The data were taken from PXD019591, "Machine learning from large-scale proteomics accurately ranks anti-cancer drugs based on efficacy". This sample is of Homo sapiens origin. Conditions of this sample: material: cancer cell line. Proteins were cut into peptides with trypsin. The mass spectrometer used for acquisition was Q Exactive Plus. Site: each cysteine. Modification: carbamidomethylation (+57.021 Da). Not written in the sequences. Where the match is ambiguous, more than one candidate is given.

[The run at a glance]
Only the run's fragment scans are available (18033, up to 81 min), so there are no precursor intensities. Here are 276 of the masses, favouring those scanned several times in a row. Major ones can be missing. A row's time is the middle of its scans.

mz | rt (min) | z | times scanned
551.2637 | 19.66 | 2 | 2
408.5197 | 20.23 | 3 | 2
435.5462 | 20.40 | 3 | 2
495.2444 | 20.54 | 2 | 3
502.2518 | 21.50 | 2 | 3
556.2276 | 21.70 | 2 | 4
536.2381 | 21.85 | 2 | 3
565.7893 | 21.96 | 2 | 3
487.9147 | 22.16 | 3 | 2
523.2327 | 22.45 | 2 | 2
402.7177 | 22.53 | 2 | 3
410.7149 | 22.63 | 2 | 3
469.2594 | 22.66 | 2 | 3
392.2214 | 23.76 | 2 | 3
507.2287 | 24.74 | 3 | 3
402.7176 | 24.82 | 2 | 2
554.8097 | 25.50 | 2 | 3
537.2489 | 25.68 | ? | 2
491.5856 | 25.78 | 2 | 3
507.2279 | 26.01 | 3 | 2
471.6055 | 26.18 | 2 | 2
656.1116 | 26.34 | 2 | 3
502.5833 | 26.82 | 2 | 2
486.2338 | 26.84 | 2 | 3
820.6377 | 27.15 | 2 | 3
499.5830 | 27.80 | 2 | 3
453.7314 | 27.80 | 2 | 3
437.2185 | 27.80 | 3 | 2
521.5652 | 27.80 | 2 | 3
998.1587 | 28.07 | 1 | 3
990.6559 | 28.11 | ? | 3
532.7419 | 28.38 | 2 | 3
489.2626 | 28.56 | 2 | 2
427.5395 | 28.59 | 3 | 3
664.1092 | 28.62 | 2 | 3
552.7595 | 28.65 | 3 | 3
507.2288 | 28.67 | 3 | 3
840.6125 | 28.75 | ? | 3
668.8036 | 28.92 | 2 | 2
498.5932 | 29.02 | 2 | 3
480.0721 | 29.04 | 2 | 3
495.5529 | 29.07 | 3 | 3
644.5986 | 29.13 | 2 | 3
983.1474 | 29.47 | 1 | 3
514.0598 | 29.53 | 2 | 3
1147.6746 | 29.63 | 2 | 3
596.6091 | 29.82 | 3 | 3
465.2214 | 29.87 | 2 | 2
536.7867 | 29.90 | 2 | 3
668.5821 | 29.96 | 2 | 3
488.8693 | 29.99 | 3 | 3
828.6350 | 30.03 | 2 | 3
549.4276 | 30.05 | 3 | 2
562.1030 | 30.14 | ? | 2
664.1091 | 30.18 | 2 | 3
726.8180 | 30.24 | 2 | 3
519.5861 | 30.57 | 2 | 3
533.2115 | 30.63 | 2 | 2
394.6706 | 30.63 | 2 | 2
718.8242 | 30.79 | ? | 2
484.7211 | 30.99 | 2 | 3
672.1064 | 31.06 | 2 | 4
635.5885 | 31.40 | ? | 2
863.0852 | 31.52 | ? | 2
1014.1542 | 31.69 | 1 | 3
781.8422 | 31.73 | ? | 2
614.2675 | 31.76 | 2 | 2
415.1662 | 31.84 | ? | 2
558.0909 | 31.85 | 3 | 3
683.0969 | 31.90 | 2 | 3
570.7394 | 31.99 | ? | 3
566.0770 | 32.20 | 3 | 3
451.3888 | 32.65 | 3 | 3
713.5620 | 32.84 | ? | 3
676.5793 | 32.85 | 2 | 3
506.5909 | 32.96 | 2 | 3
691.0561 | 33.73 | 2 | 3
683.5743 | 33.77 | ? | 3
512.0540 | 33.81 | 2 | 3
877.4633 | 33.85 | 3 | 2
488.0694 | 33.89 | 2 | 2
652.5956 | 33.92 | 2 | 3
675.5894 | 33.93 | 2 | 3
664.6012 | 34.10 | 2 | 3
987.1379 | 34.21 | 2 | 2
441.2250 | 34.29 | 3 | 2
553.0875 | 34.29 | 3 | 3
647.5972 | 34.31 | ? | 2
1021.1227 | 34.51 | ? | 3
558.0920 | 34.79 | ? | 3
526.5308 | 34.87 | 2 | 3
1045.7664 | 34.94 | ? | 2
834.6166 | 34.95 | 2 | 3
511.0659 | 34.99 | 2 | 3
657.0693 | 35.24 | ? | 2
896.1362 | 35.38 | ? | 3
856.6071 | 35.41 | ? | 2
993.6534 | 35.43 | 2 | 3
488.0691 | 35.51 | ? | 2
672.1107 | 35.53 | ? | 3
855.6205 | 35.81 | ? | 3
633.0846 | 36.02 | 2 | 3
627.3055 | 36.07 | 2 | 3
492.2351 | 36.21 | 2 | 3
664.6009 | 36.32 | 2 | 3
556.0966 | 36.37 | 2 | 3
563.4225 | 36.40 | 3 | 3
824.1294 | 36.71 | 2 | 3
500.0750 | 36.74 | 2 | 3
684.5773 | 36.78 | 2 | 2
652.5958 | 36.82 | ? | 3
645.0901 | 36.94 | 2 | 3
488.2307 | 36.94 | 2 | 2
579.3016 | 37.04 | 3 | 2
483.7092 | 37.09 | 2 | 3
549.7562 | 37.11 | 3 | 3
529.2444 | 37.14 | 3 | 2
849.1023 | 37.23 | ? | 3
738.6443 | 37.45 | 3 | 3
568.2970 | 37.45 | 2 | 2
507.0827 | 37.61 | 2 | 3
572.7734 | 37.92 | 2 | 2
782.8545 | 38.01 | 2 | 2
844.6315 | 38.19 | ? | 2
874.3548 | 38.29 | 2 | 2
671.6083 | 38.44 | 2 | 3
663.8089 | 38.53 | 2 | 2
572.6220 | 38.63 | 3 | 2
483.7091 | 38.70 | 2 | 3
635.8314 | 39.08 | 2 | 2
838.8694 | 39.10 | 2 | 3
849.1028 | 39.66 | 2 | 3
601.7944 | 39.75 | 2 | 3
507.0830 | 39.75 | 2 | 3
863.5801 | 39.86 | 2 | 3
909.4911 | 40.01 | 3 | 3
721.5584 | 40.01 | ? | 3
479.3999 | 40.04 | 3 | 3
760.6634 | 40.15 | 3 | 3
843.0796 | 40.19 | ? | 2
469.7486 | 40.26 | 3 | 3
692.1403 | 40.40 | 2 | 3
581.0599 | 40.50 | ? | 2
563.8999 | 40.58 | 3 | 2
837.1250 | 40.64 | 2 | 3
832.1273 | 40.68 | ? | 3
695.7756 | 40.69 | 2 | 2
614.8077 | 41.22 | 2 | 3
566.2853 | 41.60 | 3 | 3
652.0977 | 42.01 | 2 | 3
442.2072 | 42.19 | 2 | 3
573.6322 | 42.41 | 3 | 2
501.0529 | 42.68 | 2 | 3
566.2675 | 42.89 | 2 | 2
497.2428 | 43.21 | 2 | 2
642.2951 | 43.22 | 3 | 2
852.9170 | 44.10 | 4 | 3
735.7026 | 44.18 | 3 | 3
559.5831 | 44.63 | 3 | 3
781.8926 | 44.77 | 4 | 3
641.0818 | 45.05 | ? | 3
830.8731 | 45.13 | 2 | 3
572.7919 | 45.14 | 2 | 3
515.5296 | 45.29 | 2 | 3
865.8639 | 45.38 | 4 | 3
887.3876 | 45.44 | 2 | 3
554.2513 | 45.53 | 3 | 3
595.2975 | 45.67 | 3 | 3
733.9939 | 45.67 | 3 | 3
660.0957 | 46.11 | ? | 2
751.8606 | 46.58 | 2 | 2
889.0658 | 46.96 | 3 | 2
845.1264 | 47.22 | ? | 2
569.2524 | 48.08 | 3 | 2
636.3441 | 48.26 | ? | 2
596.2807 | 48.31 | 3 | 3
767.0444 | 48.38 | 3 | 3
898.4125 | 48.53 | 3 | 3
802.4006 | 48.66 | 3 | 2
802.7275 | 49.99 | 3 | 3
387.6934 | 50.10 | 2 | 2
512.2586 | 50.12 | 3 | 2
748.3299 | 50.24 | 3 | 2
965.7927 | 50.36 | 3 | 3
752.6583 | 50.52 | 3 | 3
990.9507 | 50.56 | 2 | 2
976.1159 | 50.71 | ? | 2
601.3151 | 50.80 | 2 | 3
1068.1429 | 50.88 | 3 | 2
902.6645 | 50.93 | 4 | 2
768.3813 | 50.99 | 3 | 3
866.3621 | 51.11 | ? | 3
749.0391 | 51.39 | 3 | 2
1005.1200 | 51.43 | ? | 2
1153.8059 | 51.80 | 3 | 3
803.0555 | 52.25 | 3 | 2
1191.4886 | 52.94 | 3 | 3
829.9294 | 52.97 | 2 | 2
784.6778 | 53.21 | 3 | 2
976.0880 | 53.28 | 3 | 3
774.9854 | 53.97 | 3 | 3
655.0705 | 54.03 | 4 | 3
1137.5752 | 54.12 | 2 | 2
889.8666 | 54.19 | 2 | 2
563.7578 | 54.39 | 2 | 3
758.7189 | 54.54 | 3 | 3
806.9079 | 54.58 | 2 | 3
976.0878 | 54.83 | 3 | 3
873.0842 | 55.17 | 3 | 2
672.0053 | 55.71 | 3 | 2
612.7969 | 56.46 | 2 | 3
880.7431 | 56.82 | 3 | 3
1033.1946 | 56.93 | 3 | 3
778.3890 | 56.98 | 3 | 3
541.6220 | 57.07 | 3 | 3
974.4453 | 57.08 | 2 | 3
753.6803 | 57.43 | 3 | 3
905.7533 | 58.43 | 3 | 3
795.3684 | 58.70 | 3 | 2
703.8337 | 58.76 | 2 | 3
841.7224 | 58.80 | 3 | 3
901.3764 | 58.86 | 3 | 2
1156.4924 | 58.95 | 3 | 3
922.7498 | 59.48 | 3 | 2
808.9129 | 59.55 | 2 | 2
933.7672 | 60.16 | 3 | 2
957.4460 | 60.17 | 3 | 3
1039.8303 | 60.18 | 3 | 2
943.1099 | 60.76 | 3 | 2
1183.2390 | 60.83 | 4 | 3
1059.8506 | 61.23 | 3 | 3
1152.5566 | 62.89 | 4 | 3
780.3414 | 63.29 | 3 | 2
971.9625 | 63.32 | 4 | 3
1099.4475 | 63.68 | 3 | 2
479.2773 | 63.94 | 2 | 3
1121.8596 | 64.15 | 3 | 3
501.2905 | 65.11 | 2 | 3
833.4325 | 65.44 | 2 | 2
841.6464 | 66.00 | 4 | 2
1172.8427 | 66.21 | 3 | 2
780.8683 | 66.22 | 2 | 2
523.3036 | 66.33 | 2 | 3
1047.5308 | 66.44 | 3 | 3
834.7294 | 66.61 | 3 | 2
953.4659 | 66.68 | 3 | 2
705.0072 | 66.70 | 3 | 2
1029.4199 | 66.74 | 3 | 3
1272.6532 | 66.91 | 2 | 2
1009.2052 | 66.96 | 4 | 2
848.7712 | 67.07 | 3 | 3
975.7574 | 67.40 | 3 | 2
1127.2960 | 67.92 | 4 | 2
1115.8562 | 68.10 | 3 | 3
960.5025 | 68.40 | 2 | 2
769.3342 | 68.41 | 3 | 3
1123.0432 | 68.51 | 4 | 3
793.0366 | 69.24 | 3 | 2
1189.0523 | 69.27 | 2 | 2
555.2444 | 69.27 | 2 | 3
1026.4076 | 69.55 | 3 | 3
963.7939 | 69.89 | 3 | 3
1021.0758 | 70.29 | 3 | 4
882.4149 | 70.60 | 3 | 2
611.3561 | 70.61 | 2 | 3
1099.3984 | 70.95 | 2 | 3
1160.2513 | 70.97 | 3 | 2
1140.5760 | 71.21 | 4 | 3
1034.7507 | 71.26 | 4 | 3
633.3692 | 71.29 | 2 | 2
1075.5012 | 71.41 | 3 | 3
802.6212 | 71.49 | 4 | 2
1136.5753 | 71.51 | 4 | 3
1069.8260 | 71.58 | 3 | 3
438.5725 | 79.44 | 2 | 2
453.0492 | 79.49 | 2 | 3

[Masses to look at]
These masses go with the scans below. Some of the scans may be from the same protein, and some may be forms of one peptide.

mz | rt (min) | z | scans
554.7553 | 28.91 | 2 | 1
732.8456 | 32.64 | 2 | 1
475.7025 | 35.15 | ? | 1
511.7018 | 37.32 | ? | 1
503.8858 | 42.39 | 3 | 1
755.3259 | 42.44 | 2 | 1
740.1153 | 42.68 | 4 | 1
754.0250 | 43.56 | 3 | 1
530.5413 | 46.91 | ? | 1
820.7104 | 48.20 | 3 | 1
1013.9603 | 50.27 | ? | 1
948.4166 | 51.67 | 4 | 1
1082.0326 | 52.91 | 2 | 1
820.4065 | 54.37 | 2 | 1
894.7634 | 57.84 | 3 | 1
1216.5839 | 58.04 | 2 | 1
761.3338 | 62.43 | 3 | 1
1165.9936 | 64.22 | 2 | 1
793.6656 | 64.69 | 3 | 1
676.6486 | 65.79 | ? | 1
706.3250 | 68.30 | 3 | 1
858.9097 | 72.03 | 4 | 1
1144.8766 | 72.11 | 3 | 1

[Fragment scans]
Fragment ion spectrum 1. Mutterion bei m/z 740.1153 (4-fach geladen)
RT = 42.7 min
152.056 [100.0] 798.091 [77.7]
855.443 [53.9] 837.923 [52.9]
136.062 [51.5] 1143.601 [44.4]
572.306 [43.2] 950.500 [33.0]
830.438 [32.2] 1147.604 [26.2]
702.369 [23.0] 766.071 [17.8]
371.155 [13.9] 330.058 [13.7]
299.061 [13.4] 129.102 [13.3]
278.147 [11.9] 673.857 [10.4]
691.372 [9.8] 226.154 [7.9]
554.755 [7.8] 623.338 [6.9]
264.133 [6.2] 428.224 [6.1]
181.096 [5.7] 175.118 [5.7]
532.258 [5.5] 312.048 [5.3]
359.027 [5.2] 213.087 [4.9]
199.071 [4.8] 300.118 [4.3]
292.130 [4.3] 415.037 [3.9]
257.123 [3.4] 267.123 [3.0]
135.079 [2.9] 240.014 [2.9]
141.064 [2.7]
Likeliest peptide: ASET[Phospho]PPPVAQPKPEAPHPGLETTLQER
How sure: doubtful, 35%
Other contenders: AS[Phospho]ETPPPVAQPKPEAPHPGLETTLQER (doubtful, 25%)
Same sequence; the site is what is uncertain.
Protein: Coiled-coil and C2 domain-containing protein 1A (CC2D1A, Q6P1N0), if the peptide is right
Annotation under the best match:
mz,ion
141.06,b2-H2O
175.12,y1
226.15,internal PK
371.16,b4-H3PO4
572.31,y10++
798.09,y22+++
830.44,y23+++
837.92,y15++
950.50,y17++
1143.60,y10

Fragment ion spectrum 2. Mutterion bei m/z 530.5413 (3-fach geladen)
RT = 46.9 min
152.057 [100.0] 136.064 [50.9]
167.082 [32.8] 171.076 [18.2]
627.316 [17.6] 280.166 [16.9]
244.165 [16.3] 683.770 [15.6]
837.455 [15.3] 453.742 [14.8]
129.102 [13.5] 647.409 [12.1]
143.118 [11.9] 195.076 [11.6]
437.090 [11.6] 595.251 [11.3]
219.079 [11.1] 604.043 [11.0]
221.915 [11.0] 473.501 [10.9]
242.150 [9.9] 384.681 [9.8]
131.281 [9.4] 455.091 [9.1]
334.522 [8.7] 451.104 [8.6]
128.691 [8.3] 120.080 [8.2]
Likeliest peptide: MSPVDFHT[Phospho]PSS[Phospho]PK
How sure: tentative, 55%
Other contenders: MS[Phospho]PVDFHTPSS[Phospho]PK (doubtful, 15%); MSPVDFHT[Phospho]PS[Phospho]SPK (doubtful, 10%)
Same sequence; the site is what is uncertain.
Protein: Pro-neuregulin-1, membrane-bound isoform (NRG1, Q02297), if the peptide is right
Annotation under the best match:
mz,ion
120.08,imm F
129.10,y1-H2O
219.08,b2
244.17,y2
595.25,y5

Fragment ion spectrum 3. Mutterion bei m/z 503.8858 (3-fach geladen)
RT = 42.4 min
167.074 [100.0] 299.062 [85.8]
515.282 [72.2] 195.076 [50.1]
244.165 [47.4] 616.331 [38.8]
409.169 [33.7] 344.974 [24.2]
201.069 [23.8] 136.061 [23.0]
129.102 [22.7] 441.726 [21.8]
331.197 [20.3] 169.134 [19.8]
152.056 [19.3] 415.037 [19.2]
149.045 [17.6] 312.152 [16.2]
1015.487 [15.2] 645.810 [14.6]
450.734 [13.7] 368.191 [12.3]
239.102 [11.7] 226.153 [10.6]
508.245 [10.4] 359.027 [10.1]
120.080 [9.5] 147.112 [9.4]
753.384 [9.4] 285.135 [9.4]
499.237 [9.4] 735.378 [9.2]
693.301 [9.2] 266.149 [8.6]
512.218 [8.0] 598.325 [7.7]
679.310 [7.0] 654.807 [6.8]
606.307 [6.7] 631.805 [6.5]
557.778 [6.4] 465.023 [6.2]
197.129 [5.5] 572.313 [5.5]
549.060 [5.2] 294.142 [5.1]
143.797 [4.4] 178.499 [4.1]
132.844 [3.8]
Likeliest peptide: MS[Phospho]PVDFHTPSSPK
How sure: confident, 99%
Protein: Pro-neuregulin-1, membrane-bound isoform (NRG1, Q02297)
Annotation:
mz,ion
120.08,imm F
129.10,y1-H2O
147.11,y1
201.07,b2-H3PO4
226.15,y2-H2O
244.17,y2
312.15,internal PVD
331.20,y3
368.19,y7-H2O++
441.73,y8-H2O++
450.73,y8++
499.24,y9-H2O++
508.25,y9++
512.22,b5-H3PO4
515.28,y5
557.78,y10++
598.33,y6-H2O
606.31,y11++
616.33,y6
735.38,y7-H2O
753.38,y7
1015.49,y9

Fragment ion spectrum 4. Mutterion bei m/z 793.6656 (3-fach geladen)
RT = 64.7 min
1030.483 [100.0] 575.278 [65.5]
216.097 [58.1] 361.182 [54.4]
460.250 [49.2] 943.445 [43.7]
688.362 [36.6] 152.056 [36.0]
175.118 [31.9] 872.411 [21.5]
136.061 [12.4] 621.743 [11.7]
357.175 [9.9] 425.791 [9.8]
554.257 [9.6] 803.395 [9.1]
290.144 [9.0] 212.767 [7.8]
Likeliest peptide: SQSSSLLDMGNMSAS[Phospho]DLDVADR
How sure: confident, 99%
Protein: Exocyst complex component 1 (EXOC1, Q9NV70)
Annotation:
mz,ion
175.12,y1
216.10,b2
290.14,y2
361.18,y3
460.25,y4
575.28,y5
621.74,y11-NH3++
688.36,y6
803.40,y7
872.41,y8-H3PO4
943.45,y9-H3PO4
1030.48,y10-H3PO4

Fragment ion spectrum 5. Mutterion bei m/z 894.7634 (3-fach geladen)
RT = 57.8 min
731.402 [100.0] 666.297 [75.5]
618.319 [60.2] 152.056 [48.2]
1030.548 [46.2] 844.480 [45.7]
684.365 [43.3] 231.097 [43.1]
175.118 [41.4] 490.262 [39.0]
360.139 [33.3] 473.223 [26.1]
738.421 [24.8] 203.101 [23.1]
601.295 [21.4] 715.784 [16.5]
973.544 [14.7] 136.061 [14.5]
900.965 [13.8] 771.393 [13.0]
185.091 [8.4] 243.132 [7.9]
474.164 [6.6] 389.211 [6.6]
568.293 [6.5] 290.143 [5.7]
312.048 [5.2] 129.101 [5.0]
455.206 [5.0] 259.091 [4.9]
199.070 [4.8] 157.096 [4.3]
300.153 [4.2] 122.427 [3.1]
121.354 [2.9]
Likeliest peptide: TEELIES[Phospho]PKLESSEGEIIQTVDR
How sure: fairly confident, 95%
Protein: Protein SCAF11 (SCAF11, Q99590)
Annotation:
mz,ion
175.12,y1
203.10,a2
231.10,b2
243.13,internal EL
259.09,internal EE
290.14,y2
300.15,internal GEI
360.14,b3
389.21,y3
455.21,b4-H2O
473.22,b4
490.26,y4
568.29,b5-H2O
601.30,y5-NH3
618.32,y5
731.40,y6
844.48,y7
900.97,y16++
1030.55,y9

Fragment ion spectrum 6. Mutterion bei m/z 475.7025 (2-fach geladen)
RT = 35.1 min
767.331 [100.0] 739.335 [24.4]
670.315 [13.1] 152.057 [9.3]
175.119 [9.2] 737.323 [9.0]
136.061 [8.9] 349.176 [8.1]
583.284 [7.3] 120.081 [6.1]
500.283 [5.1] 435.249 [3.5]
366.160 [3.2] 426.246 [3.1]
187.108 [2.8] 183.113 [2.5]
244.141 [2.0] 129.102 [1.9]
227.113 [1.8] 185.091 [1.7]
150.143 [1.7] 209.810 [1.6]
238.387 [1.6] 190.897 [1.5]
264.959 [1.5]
Likeliest peptide: LS[Phospho]SSFSSR
How sure: confident, 99%
Protein: Bromodomain adjacent to zinc finger domain protein 1A (BAZ1A, Q9NRL2)
Annotation:
mz,ion
120.08,imm F
175.12,y1
183.11,b2-H3PO4
244.14,y2-H2O
349.18,y3
583.28,y5
670.32,y6
739.34,y7-H3PO4

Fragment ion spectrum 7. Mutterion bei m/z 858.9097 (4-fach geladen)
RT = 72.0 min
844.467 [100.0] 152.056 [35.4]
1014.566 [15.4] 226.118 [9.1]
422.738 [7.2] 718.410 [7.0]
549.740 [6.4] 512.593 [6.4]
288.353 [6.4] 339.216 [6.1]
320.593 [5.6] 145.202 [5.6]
Likeliest peptide: SCSPS[Phospho]PVSPQVQPQAADTISDSVAVPASLLGMR
How sure: doubtful, 15%
Other contenders: SCS[Phospho]PSPVSPQVQPQAADTISDSVAVPASLLGMR (doubtful, 15%); SCSPSPVS[Phospho]PQVQPQAADTISDSVAVPASLLGMR (doubtful, 15%); S[Phospho]CSPSPVSPQVQPQAADTISDSVAVPASLLGMR (doubtful, 5%)
Same sequence; the site is what is uncertain.
Protein: Anillin (ANLN, Q9NQW6), if the peptide is right
Annotation under the best match:
mz,ion
226.12,internal PQ
422.74,y8++
844.47,y8
1014.57,y10

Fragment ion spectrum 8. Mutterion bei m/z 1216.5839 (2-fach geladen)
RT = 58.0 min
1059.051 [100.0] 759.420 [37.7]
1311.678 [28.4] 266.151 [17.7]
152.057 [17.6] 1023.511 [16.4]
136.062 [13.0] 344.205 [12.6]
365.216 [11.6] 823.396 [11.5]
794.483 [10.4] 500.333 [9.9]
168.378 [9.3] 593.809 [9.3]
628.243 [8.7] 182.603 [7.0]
Likeliest peptide: TDPPAVNGASLGPS[Phospho]ISEPDLTSVK
How sure: doubtful, 30%
Other contenders: TDPPAVNGASLGPSIS[Phospho]EPDLTSVK (doubtful, 30%)
Same sequence; the site is what is uncertain.
Protein: Tyrosine-protein phosphatase non-receptor type 14 (PTPN14, Q15678), if the peptide is right
Annotation under the best match:
mz,ion
266.15,internal PPA
365.22,internal PPAV
759.42,y7
823.40,b9
1023.51,b11
1311.68,y13-H3PO4

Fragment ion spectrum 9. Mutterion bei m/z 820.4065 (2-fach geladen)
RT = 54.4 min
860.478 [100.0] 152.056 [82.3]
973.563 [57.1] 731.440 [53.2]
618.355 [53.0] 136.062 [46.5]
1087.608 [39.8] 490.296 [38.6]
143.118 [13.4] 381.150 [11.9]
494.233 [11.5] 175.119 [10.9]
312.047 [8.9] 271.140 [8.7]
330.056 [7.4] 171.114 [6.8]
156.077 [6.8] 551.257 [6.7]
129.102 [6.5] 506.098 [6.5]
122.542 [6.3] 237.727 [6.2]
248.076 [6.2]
Likeliest peptide: GLS[Phospho]SQNLEIQTTLR
How sure: tentative, 50%
Other contenders: GLSS[Phospho]QNLEIQTTLR (tentative, 50%)
Same sequence; the site is what is uncertain.
Protein: FIGNL1-interacting regulator of recombination and mitosis (FIRRM, Q9NSG2)
Annotation under the best match:
mz,ion
143.12,a2
171.11,b2
175.12,y1
490.30,y4
618.36,y5
731.44,y6
860.48,y7
973.56,y8
1087.61,y9

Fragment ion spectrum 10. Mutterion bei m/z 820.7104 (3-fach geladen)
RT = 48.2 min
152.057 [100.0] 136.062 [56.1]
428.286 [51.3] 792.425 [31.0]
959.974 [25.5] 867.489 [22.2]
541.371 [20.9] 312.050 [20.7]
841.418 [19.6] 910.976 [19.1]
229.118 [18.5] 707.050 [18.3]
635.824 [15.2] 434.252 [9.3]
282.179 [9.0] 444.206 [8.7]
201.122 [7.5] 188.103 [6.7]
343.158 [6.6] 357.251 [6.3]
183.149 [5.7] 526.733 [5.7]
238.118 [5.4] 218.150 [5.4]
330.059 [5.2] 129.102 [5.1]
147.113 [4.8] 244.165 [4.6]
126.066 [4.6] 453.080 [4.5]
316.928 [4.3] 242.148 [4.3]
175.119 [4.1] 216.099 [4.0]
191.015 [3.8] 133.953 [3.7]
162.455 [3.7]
Likeliest peptide: LDNTPAS[Phospho]PPRS[Phospho]PAEPNDIPIAK
How sure: fairly confident, 90%
Protein: Transforming acidic coiled-coil-containing protein 2 (TACC2, O95359)
Annotation:
mz,ion
129.10,y1-H2O
147.11,y1
188.10,internal NT-CO
201.12,a2
216.10,internal NT
218.15,y2
229.12,b2
282.18,internal PIA
343.16,b3
428.29,y4
434.25,y8++
444.21,b4
541.37,y5
792.43,y15-H3PO4++
841.42,y15++
867.49,y8
959.97,y18-H3PO4++

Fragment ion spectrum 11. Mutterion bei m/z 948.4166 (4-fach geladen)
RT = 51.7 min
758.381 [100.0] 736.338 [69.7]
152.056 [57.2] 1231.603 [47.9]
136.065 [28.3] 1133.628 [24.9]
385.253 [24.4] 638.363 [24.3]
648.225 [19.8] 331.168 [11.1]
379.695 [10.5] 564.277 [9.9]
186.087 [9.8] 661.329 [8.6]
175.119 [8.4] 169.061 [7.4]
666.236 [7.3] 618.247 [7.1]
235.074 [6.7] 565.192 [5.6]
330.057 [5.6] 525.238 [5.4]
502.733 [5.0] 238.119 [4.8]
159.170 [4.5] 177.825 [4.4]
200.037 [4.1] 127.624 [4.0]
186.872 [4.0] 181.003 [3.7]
Likeliest peptide: GQPGNAYDGAGQPSAAYLSM[Oxidation]SQGAVANANST[Phospho]PPPYER
How sure: doubtful, 30%
Other contenders: GQPGNAYDGAGQPSAAYLSM[Oxidation]SQGAVANANS[Phospho]TPPPYER (doubtful, 10%); GQPGNAYDGAGQPSAAY[Phospho]LSM[Oxidation]SQGAVANANSTPPPYER (doubtful, 5%); GQPGNAY[Phospho]DGAGQPSAAYLSM[Oxidation]SQGAVANANSTPPPYER (doubtful, 5%)
Same sequence; the site is what is uncertain.
Protein: RNA-binding protein 14 (RBM14, Q96PK6), if the peptide is right
Annotation under the best match:
mz,ion
169.06,b2-NH3
175.12,y1
186.09,b2
331.17,y5++
379.70,y6++
525.24,b6
564.28,y4
618.25,internal PGNAYD
661.33,y5
758.38,y6

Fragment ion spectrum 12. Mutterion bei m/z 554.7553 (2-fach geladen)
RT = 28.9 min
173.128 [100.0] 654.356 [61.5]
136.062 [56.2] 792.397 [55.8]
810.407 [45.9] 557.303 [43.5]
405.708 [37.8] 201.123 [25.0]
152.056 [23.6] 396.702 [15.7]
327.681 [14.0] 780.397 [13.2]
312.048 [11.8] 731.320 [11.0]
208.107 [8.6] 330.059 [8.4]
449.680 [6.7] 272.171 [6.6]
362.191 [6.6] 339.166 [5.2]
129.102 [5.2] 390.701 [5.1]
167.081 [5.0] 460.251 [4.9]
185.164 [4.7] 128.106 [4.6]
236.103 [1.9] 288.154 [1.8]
Likeliest peptide: TVSS[Phospho]PPTSPR
How sure: confident, 98%
Protein: Signal recognition particle subunit SRP72 (SRP72, O76094)
Annotation:
mz,ion
173.13,a2
201.12,b2
272.17,y2
288.15,b3
327.68,y6++
362.19,y7-H3PO4++
405.71,y8-H3PO4++
460.25,y4
557.30,y5
654.36,y6
810.41,y8-H3PO4

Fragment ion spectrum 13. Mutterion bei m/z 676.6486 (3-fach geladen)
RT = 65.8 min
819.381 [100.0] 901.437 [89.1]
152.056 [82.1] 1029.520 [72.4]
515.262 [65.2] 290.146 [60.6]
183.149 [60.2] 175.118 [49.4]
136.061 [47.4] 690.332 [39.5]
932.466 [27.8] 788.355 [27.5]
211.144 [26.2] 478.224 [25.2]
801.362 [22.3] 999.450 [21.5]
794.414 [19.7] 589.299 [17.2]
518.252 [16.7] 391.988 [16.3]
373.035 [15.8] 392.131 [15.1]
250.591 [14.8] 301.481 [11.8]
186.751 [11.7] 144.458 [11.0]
Likeliest peptide: S[Phospho]PGSPPGPELPIETALDDR
How sure: leaning, 65%
Other contenders: SPGS[Phospho]PPGPELPIETALDDR (doubtful, 30%)
Same sequence; the site is what is uncertain.
Protein: Partitioning defective 3 homolog (PARD3, Q8TEW0)
Annotation under the best match:
mz,ion
175.12,y1
183.15,internal LP-CO
211.14,internal LP
290.15,y2
478.22,internal PPGPE
515.26,y9++
518.25,y4
589.30,y5
690.33,y6
788.36,b9-H3PO4
801.36,y7-H2O
819.38,y7
901.44,b10-H3PO4
932.47,y8
1029.52,y9

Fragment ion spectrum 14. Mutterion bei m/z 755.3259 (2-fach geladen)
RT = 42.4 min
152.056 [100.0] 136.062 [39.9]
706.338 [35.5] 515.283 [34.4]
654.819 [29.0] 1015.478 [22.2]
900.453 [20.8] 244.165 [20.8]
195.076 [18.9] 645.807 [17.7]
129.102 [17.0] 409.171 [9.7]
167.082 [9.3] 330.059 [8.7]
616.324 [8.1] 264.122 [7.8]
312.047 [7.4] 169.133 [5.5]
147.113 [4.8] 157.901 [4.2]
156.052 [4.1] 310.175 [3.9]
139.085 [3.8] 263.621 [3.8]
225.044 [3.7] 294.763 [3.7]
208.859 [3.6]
The same neutral mass as scan 3, in a different charge state and at about the same time. Shared peaks include scan 3's y1, y2, y5, y6 and y9.
Likeliest peptide: MS[Phospho]PVDFHTPSSPK
How sure: confident, 99%
Protein: Pro-neuregulin-1, membrane-bound isoform (NRG1, Q02297)
Annotation:
mz,ion
129.10,y1-H2O
147.11,y1
244.17,y2
515.28,y5
616.32,y6
706.34,precursor-H3PO4++
900.45,y8
1015.48,y9

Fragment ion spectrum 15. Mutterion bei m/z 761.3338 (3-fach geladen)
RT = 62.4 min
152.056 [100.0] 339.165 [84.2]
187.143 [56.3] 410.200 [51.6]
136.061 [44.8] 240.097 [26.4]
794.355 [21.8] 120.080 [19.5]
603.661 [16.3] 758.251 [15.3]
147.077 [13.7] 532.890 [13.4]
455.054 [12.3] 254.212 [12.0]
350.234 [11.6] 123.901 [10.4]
Likeliest peptide: [Gln->pyro-Glu]-QQVAFYGQTLGQAQAHS[Phospho]QEQ
How sure: tentative, 45%
Other contenders: [Gln->pyro-Glu]-QQVAFYGQT[Phospho]LGQAQAHSQEQ (doubtful, 10%); [Gln->pyro-Glu]-QQVAFY[Phospho]GQTLGQAQAHSQEQ (doubtful, 5%)
Same sequence; the site is what is uncertain.
Protein: Far upstream element-binding protein 3 (FUBP3, Q96I24), if the peptide is right
Annotation under the best match:
mz,ion
120.08,imm F
147.08,y1
240.10,b2
339.17,b3
410.20,b4

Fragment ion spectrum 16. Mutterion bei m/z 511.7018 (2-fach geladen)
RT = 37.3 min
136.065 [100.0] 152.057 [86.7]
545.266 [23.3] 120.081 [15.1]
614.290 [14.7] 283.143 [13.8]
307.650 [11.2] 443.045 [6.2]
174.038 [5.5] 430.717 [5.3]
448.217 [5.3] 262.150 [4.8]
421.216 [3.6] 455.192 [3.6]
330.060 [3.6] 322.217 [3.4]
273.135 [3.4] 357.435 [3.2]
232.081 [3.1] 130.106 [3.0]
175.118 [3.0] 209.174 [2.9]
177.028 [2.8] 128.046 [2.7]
Likeliest peptide: YFS[Phospho]PGESR
How sure: confident, 99%
Protein: Supervillin (SVIL, O95425)
Annotation:
mz,ion
120.08,imm F
175.12,y1
262.15,y2
273.14,y5++
283.14,a2
307.65,y6-H3PO4++
448.22,y4
545.27,y5
614.29,y6-H3PO4

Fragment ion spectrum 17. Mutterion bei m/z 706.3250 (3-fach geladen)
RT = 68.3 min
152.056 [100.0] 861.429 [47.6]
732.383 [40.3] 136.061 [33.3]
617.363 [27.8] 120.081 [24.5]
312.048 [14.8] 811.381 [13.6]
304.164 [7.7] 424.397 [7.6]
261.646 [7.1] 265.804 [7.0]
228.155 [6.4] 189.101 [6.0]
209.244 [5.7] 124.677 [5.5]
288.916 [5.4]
Likeliest peptide: ERPVS[Phospho]EMFSLEDSIIER
How sure: tentative, 60%
Other contenders: ERPVSEMFS[Phospho]LEDSIIER (doubtful, 30%)
Same sequence; the site is what is uncertain.
Protein: Tyrosine-protein phosphatase non-receptor type 14 (PTPN14, Q15678)
Annotation under the best match:
mz,ion
120.08,imm F
304.16,y2
617.36,y5
732.38,y6
811.38,b7-H3PO4
861.43,y7

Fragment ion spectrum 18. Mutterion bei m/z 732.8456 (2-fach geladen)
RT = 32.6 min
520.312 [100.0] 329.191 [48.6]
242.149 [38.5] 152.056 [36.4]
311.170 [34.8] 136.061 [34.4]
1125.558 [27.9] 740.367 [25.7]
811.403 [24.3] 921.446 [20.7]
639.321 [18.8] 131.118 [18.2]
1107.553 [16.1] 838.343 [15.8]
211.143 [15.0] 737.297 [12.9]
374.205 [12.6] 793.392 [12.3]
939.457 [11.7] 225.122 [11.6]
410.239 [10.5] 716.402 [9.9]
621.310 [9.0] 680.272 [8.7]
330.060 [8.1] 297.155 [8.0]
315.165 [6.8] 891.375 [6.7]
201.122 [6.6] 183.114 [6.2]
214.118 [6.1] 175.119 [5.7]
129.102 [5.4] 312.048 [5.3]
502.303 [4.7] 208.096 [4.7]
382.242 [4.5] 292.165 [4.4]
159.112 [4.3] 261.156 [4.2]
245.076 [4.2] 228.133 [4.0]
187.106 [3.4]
Likeliest peptide: LQSVQATGPSS[Phospho]PGR
How sure: fairly confident, 90%
Other contenders: LQSVQATGPS[Phospho]SPGR (doubtful, 10%)
Same sequence; the site is what is uncertain.
Protein: Isoform 2 of Colorectal mutant cancer protein (MCC, P23508-2) (or a close relative)
Annotation under the best match:
mz,ion
159.11,internal SV-CO
175.12,y1
187.11,internal SV
225.12,b2-NH3
228.13,internal VQ
242.15,b2
297.16,internal QSV-H2O
311.17,b3-H2O
315.17,internal QSV
329.19,y3
410.24,b4-H2O
639.32,y7-H3PO4
680.27,y6
737.30,y7
740.37,y8-H3PO4
811.40,y9-H3PO4
838.34,y8
891.38,y9-H2O
939.46,y10-H3PO4
1125.56,y12-H3PO4

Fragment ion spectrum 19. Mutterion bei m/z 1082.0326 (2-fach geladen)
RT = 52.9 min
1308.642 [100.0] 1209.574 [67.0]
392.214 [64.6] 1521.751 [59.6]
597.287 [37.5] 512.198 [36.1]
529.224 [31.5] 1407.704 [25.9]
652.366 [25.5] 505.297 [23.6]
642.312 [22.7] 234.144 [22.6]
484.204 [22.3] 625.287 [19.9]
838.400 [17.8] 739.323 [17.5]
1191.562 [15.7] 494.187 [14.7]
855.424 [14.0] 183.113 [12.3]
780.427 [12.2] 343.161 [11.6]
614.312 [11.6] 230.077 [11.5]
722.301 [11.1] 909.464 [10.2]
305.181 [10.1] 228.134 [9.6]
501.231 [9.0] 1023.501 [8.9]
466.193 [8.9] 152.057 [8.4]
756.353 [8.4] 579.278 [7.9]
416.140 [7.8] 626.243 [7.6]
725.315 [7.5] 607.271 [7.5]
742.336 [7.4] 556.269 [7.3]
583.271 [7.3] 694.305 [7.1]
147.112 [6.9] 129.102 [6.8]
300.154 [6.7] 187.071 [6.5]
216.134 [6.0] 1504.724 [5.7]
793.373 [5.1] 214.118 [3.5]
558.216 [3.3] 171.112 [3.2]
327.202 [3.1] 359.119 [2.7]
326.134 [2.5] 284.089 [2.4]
Likeliest peptide: LGEDNINVVEGNEQFISASK
How sure: confident, 99%
Protein: Serine protease 1 (PRSS1, P00760, Bos taurus), a common contaminant
Annotation:
mz,ion
129.10,y1-H2O
147.11,y1
171.11,b2
187.07,internal GE
214.12,internal NV
216.13,y2-H2O
228.13,internal NI
230.08,internal DN
234.14,y2
300.15,b3
305.18,y3
327.20,internal INV
343.16,internal DNI
359.12,internal EDN
392.21,y4
416.14,internal GEDN
501.23,a5
505.30,y5
512.20,b5-NH3
529.22,b5
614.31,a6
625.29,b6-NH3
642.31,b6
652.37,y6
739.32,b7-NH3
756.35,b7
780.43,y7
838.40,b8-NH3
855.42,b8
909.46,y8
1023.50,y9
1191.56,y11-H2O
1209.57,y11
1308.64,y12
1407.70,y13
1504.72,y14-NH3
1521.75,y14

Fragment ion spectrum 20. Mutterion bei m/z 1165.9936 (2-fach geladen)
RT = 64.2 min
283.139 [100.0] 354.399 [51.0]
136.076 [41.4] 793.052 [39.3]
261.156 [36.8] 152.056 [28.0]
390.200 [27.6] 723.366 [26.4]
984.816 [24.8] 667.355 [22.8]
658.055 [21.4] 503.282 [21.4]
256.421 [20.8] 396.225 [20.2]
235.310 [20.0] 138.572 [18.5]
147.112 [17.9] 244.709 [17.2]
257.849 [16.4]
Likeliest peptide: S[Phospho]AYPGQITSNMFCAGYLEGGK
How sure: tentative, 40%
Other contenders: SAY[Phospho]PGQITSNMFCAGYLEGGK (doubtful, 20%); SAYPGQITS[Phospho]NMFCAGYLEGGK (doubtful, 15%); SAYPGQIT[Phospho]SNMFCAGYLEGGK (doubtful, 10%)
Same sequence; the site is what is uncertain.
Protein: Serine protease 1 (PRSS1, P00760, Bos taurus), a common contaminant
Annotation under the best match:
mz,ion
136.08,imm Y
147.11,y1
261.16,y3
283.14,internal PGQ
390.20,y4
396.23,internal PGQI
503.28,y5
723.37,y7

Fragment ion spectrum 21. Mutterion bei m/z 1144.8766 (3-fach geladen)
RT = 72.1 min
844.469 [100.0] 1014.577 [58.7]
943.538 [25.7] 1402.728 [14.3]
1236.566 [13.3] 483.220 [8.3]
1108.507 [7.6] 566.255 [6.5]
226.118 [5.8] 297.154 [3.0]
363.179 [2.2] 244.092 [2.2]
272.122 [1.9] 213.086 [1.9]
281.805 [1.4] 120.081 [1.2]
Likeliest peptide: SCSPS[Phospho]PVSPQVQPQAADTISDSVAVPASLLGMR
How sure: doubtful, 20%
Other contenders: SCS[Phospho]PSPVSPQVQPQAADTISDSVAVPASLLGMR (doubtful, 15%); SCSPSPVS[Phospho]PQVQPQAADTISDSVAVPASLLGMR (doubtful, 15%); S[Phospho]CSPSPVSPQVQPQAADTISDSVAVPASLLGMR (doubtful, 5%)
Same sequence; the site is what is uncertain.
Protein: Anillin (ANLN, Q9NQW6), if the peptide is right
Annotation under the best match:
mz,ion
226.12,internal PQ
297.15,internal PQA
363.18,y3
483.22,internal PQAAD
844.47,y8
943.54,y9
1014.58,y10
1108.51,b11-H3PO4
1236.57,b12-H3PO4
1402.73,y14

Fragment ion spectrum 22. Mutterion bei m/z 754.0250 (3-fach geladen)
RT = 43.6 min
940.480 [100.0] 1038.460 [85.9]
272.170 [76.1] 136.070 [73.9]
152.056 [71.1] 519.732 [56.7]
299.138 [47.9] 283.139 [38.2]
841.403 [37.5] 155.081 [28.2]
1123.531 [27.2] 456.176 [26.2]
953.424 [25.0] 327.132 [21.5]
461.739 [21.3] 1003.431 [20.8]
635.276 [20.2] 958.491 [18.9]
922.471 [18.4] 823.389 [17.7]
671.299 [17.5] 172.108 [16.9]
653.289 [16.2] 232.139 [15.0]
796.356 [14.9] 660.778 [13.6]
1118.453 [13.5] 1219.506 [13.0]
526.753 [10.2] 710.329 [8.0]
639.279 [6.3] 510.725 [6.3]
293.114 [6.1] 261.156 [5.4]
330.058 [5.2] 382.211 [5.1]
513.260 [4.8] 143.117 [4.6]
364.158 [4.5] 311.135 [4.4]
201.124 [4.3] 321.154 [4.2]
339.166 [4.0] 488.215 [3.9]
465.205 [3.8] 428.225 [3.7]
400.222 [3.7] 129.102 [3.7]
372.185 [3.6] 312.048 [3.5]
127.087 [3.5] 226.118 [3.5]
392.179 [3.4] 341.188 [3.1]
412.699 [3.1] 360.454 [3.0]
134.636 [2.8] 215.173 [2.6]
Likeliest peptide: VAPGPSSGSTPGQVPGSSALSS[Phospho]PR
How sure: leaning, 80%
Other contenders: VAPGPSSGSTPGQVPGSSALS[Phospho]SPR (doubtful, 5%)
Same sequence; the site is what is uncertain.
Protein: Neuron navigator 1 (NAV1, Q8NEY1)
Annotation under the best match:
mz,ion
127.09,internal PG-CO
143.12,a2
155.08,internal PG
201.12,internal LS
226.12,internal APG
272.17,y2
283.14,internal PGQ
339.17,internal PGPS
341.19,y3-H3PO4
428.23,y4-H3PO4
510.73,y10-H2O++
519.73,y10++
639.28,y5
653.29,y13-NH3++
710.33,y6
823.39,b10-H2O
841.40,b10
940.48,y10-H3PO4
1038.46,y10
1123.53,b13

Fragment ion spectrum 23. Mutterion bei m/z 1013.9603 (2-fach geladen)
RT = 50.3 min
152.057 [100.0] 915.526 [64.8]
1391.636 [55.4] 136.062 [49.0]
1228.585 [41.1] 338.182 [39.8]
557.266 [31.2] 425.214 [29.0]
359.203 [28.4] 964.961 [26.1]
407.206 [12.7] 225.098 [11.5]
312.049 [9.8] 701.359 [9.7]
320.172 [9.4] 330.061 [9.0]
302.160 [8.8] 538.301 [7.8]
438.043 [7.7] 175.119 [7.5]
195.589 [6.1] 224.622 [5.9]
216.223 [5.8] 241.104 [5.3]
Likeliest peptide: ISHSLYSGIEGLDES[Phospho]PSR
How sure: fairly confident, 85%
Protein: Partitioning defective 3 homolog (PARD3, Q8TEW0)
Annotation:
mz,ion
175.12,y1
225.10,internal SH
320.17,b3-H2O
338.18,b3
359.20,y3
407.21,b4-H2O
425.21,b4
538.30,b5
557.27,y5-H3PO4
701.36,b6
964.96,precursor-H3PO4++
1228.59,y12-H3PO4
1391.64,y13-H3PO4

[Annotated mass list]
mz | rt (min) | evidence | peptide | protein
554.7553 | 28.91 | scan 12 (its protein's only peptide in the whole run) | TVSS[Phospho]PPTSPR | SRP72 (rests on one peptide)
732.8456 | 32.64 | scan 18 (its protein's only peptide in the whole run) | LQSVQATGPSS[Phospho]PGR (site uncertain) | MCC (or a close relative) (rests on one peptide)
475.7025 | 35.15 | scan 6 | LS[Phospho]SSFSSR | BAZ1A
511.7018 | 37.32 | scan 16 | YFS[Phospho]PGESR | SVIL
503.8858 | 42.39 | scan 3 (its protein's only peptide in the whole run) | MS[Phospho]PVDFHTPSSPK | NRG1 (rests on one peptide)
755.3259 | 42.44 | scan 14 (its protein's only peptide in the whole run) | MS[Phospho]PVDFHTPSSPK | NRG1 (rests on one peptide)
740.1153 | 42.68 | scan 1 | ASET[Phospho]PPPVAQPKPEAPHPGLETTLQER (only a guess) | CC2D1A, if the peptide is right
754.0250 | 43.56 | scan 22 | VAPGPSSGSTPGQVPGSSALSS[Phospho]PR (site uncertain) | NAV1
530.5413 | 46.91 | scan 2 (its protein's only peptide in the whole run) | MSPVDFHT[Phospho]PSS[Phospho]PK (uncertain) | NRG1, if the peptide is right (rests on one peptide)
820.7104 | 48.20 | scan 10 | LDNTPAS[Phospho]PPRS[Phospho]PAEPNDIPIAK | TACC2
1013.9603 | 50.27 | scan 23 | ISHSLYSGIEGLDES[Phospho]PSR | PARD3
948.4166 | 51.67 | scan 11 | GQPGNAYDGAGQPSAAYLSM[Oxidation]SQGAVANANST[Phospho]PPPYER (only a guess) | RBM14, if the peptide is right
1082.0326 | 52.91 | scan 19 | LGEDNINVVEGNEQFISASK | PRSS1 of Bos taurus, a contaminant
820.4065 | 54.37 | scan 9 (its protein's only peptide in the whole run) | GLS[Phospho]SQNLEIQTTLR (site uncertain) | FIRRM (rests on one peptide)
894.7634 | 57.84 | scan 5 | TEELIES[Phospho]PKLESSEGEIIQTVDR | SCAF11
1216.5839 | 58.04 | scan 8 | TDPPAVNGASLGPS[Phospho]ISEPDLTSVK (only a guess) | PTPN14, if the peptide is right
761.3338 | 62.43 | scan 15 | [Gln->pyro-Glu]-QQVAFYGQTLGQAQAHS[Phospho]QEQ (only a guess) | FUBP3, if the peptide is right
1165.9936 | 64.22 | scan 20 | S[Phospho]AYPGQITSNMFCAGYLEGGK (site uncertain) | PRSS1 of Bos taurus, a contaminant
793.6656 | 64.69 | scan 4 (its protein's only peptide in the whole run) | SQSSSLLDMGNMSAS[Phospho]DLDVADR | EXOC1 (rests on one peptide)
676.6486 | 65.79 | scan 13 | S[Phospho]PGSPPGPELPIETALDDR (site uncertain) | PARD3
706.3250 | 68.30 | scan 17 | ERPVS[Phospho]EMFSLEDSIIER (site uncertain) | PTPN14
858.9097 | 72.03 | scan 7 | SCSPS[Phospho]PVSPQVQPQAADTISDSVAVPASLLGMR (only a guess) | ANLN, if the peptide is right
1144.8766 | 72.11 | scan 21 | SCSPS[Phospho]PVSPQVQPQAADTISDSVAVPASLLGMR (only a guess) | ANLN, if the peptide is right

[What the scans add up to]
- Scans 13 and 23: 2 peptides of Partitioning defective 3 homolog (PARD3, Q8TEW0). These scans cover residues 692-710 and 714-731 of its 1356 residues.
- Scans 19 and 20: 2 peptides of Serine protease 1 (PRSS1, P00760, Bos taurus), a common contaminant. These scans cover residues 73-92 and 173-193 of its 246 residues.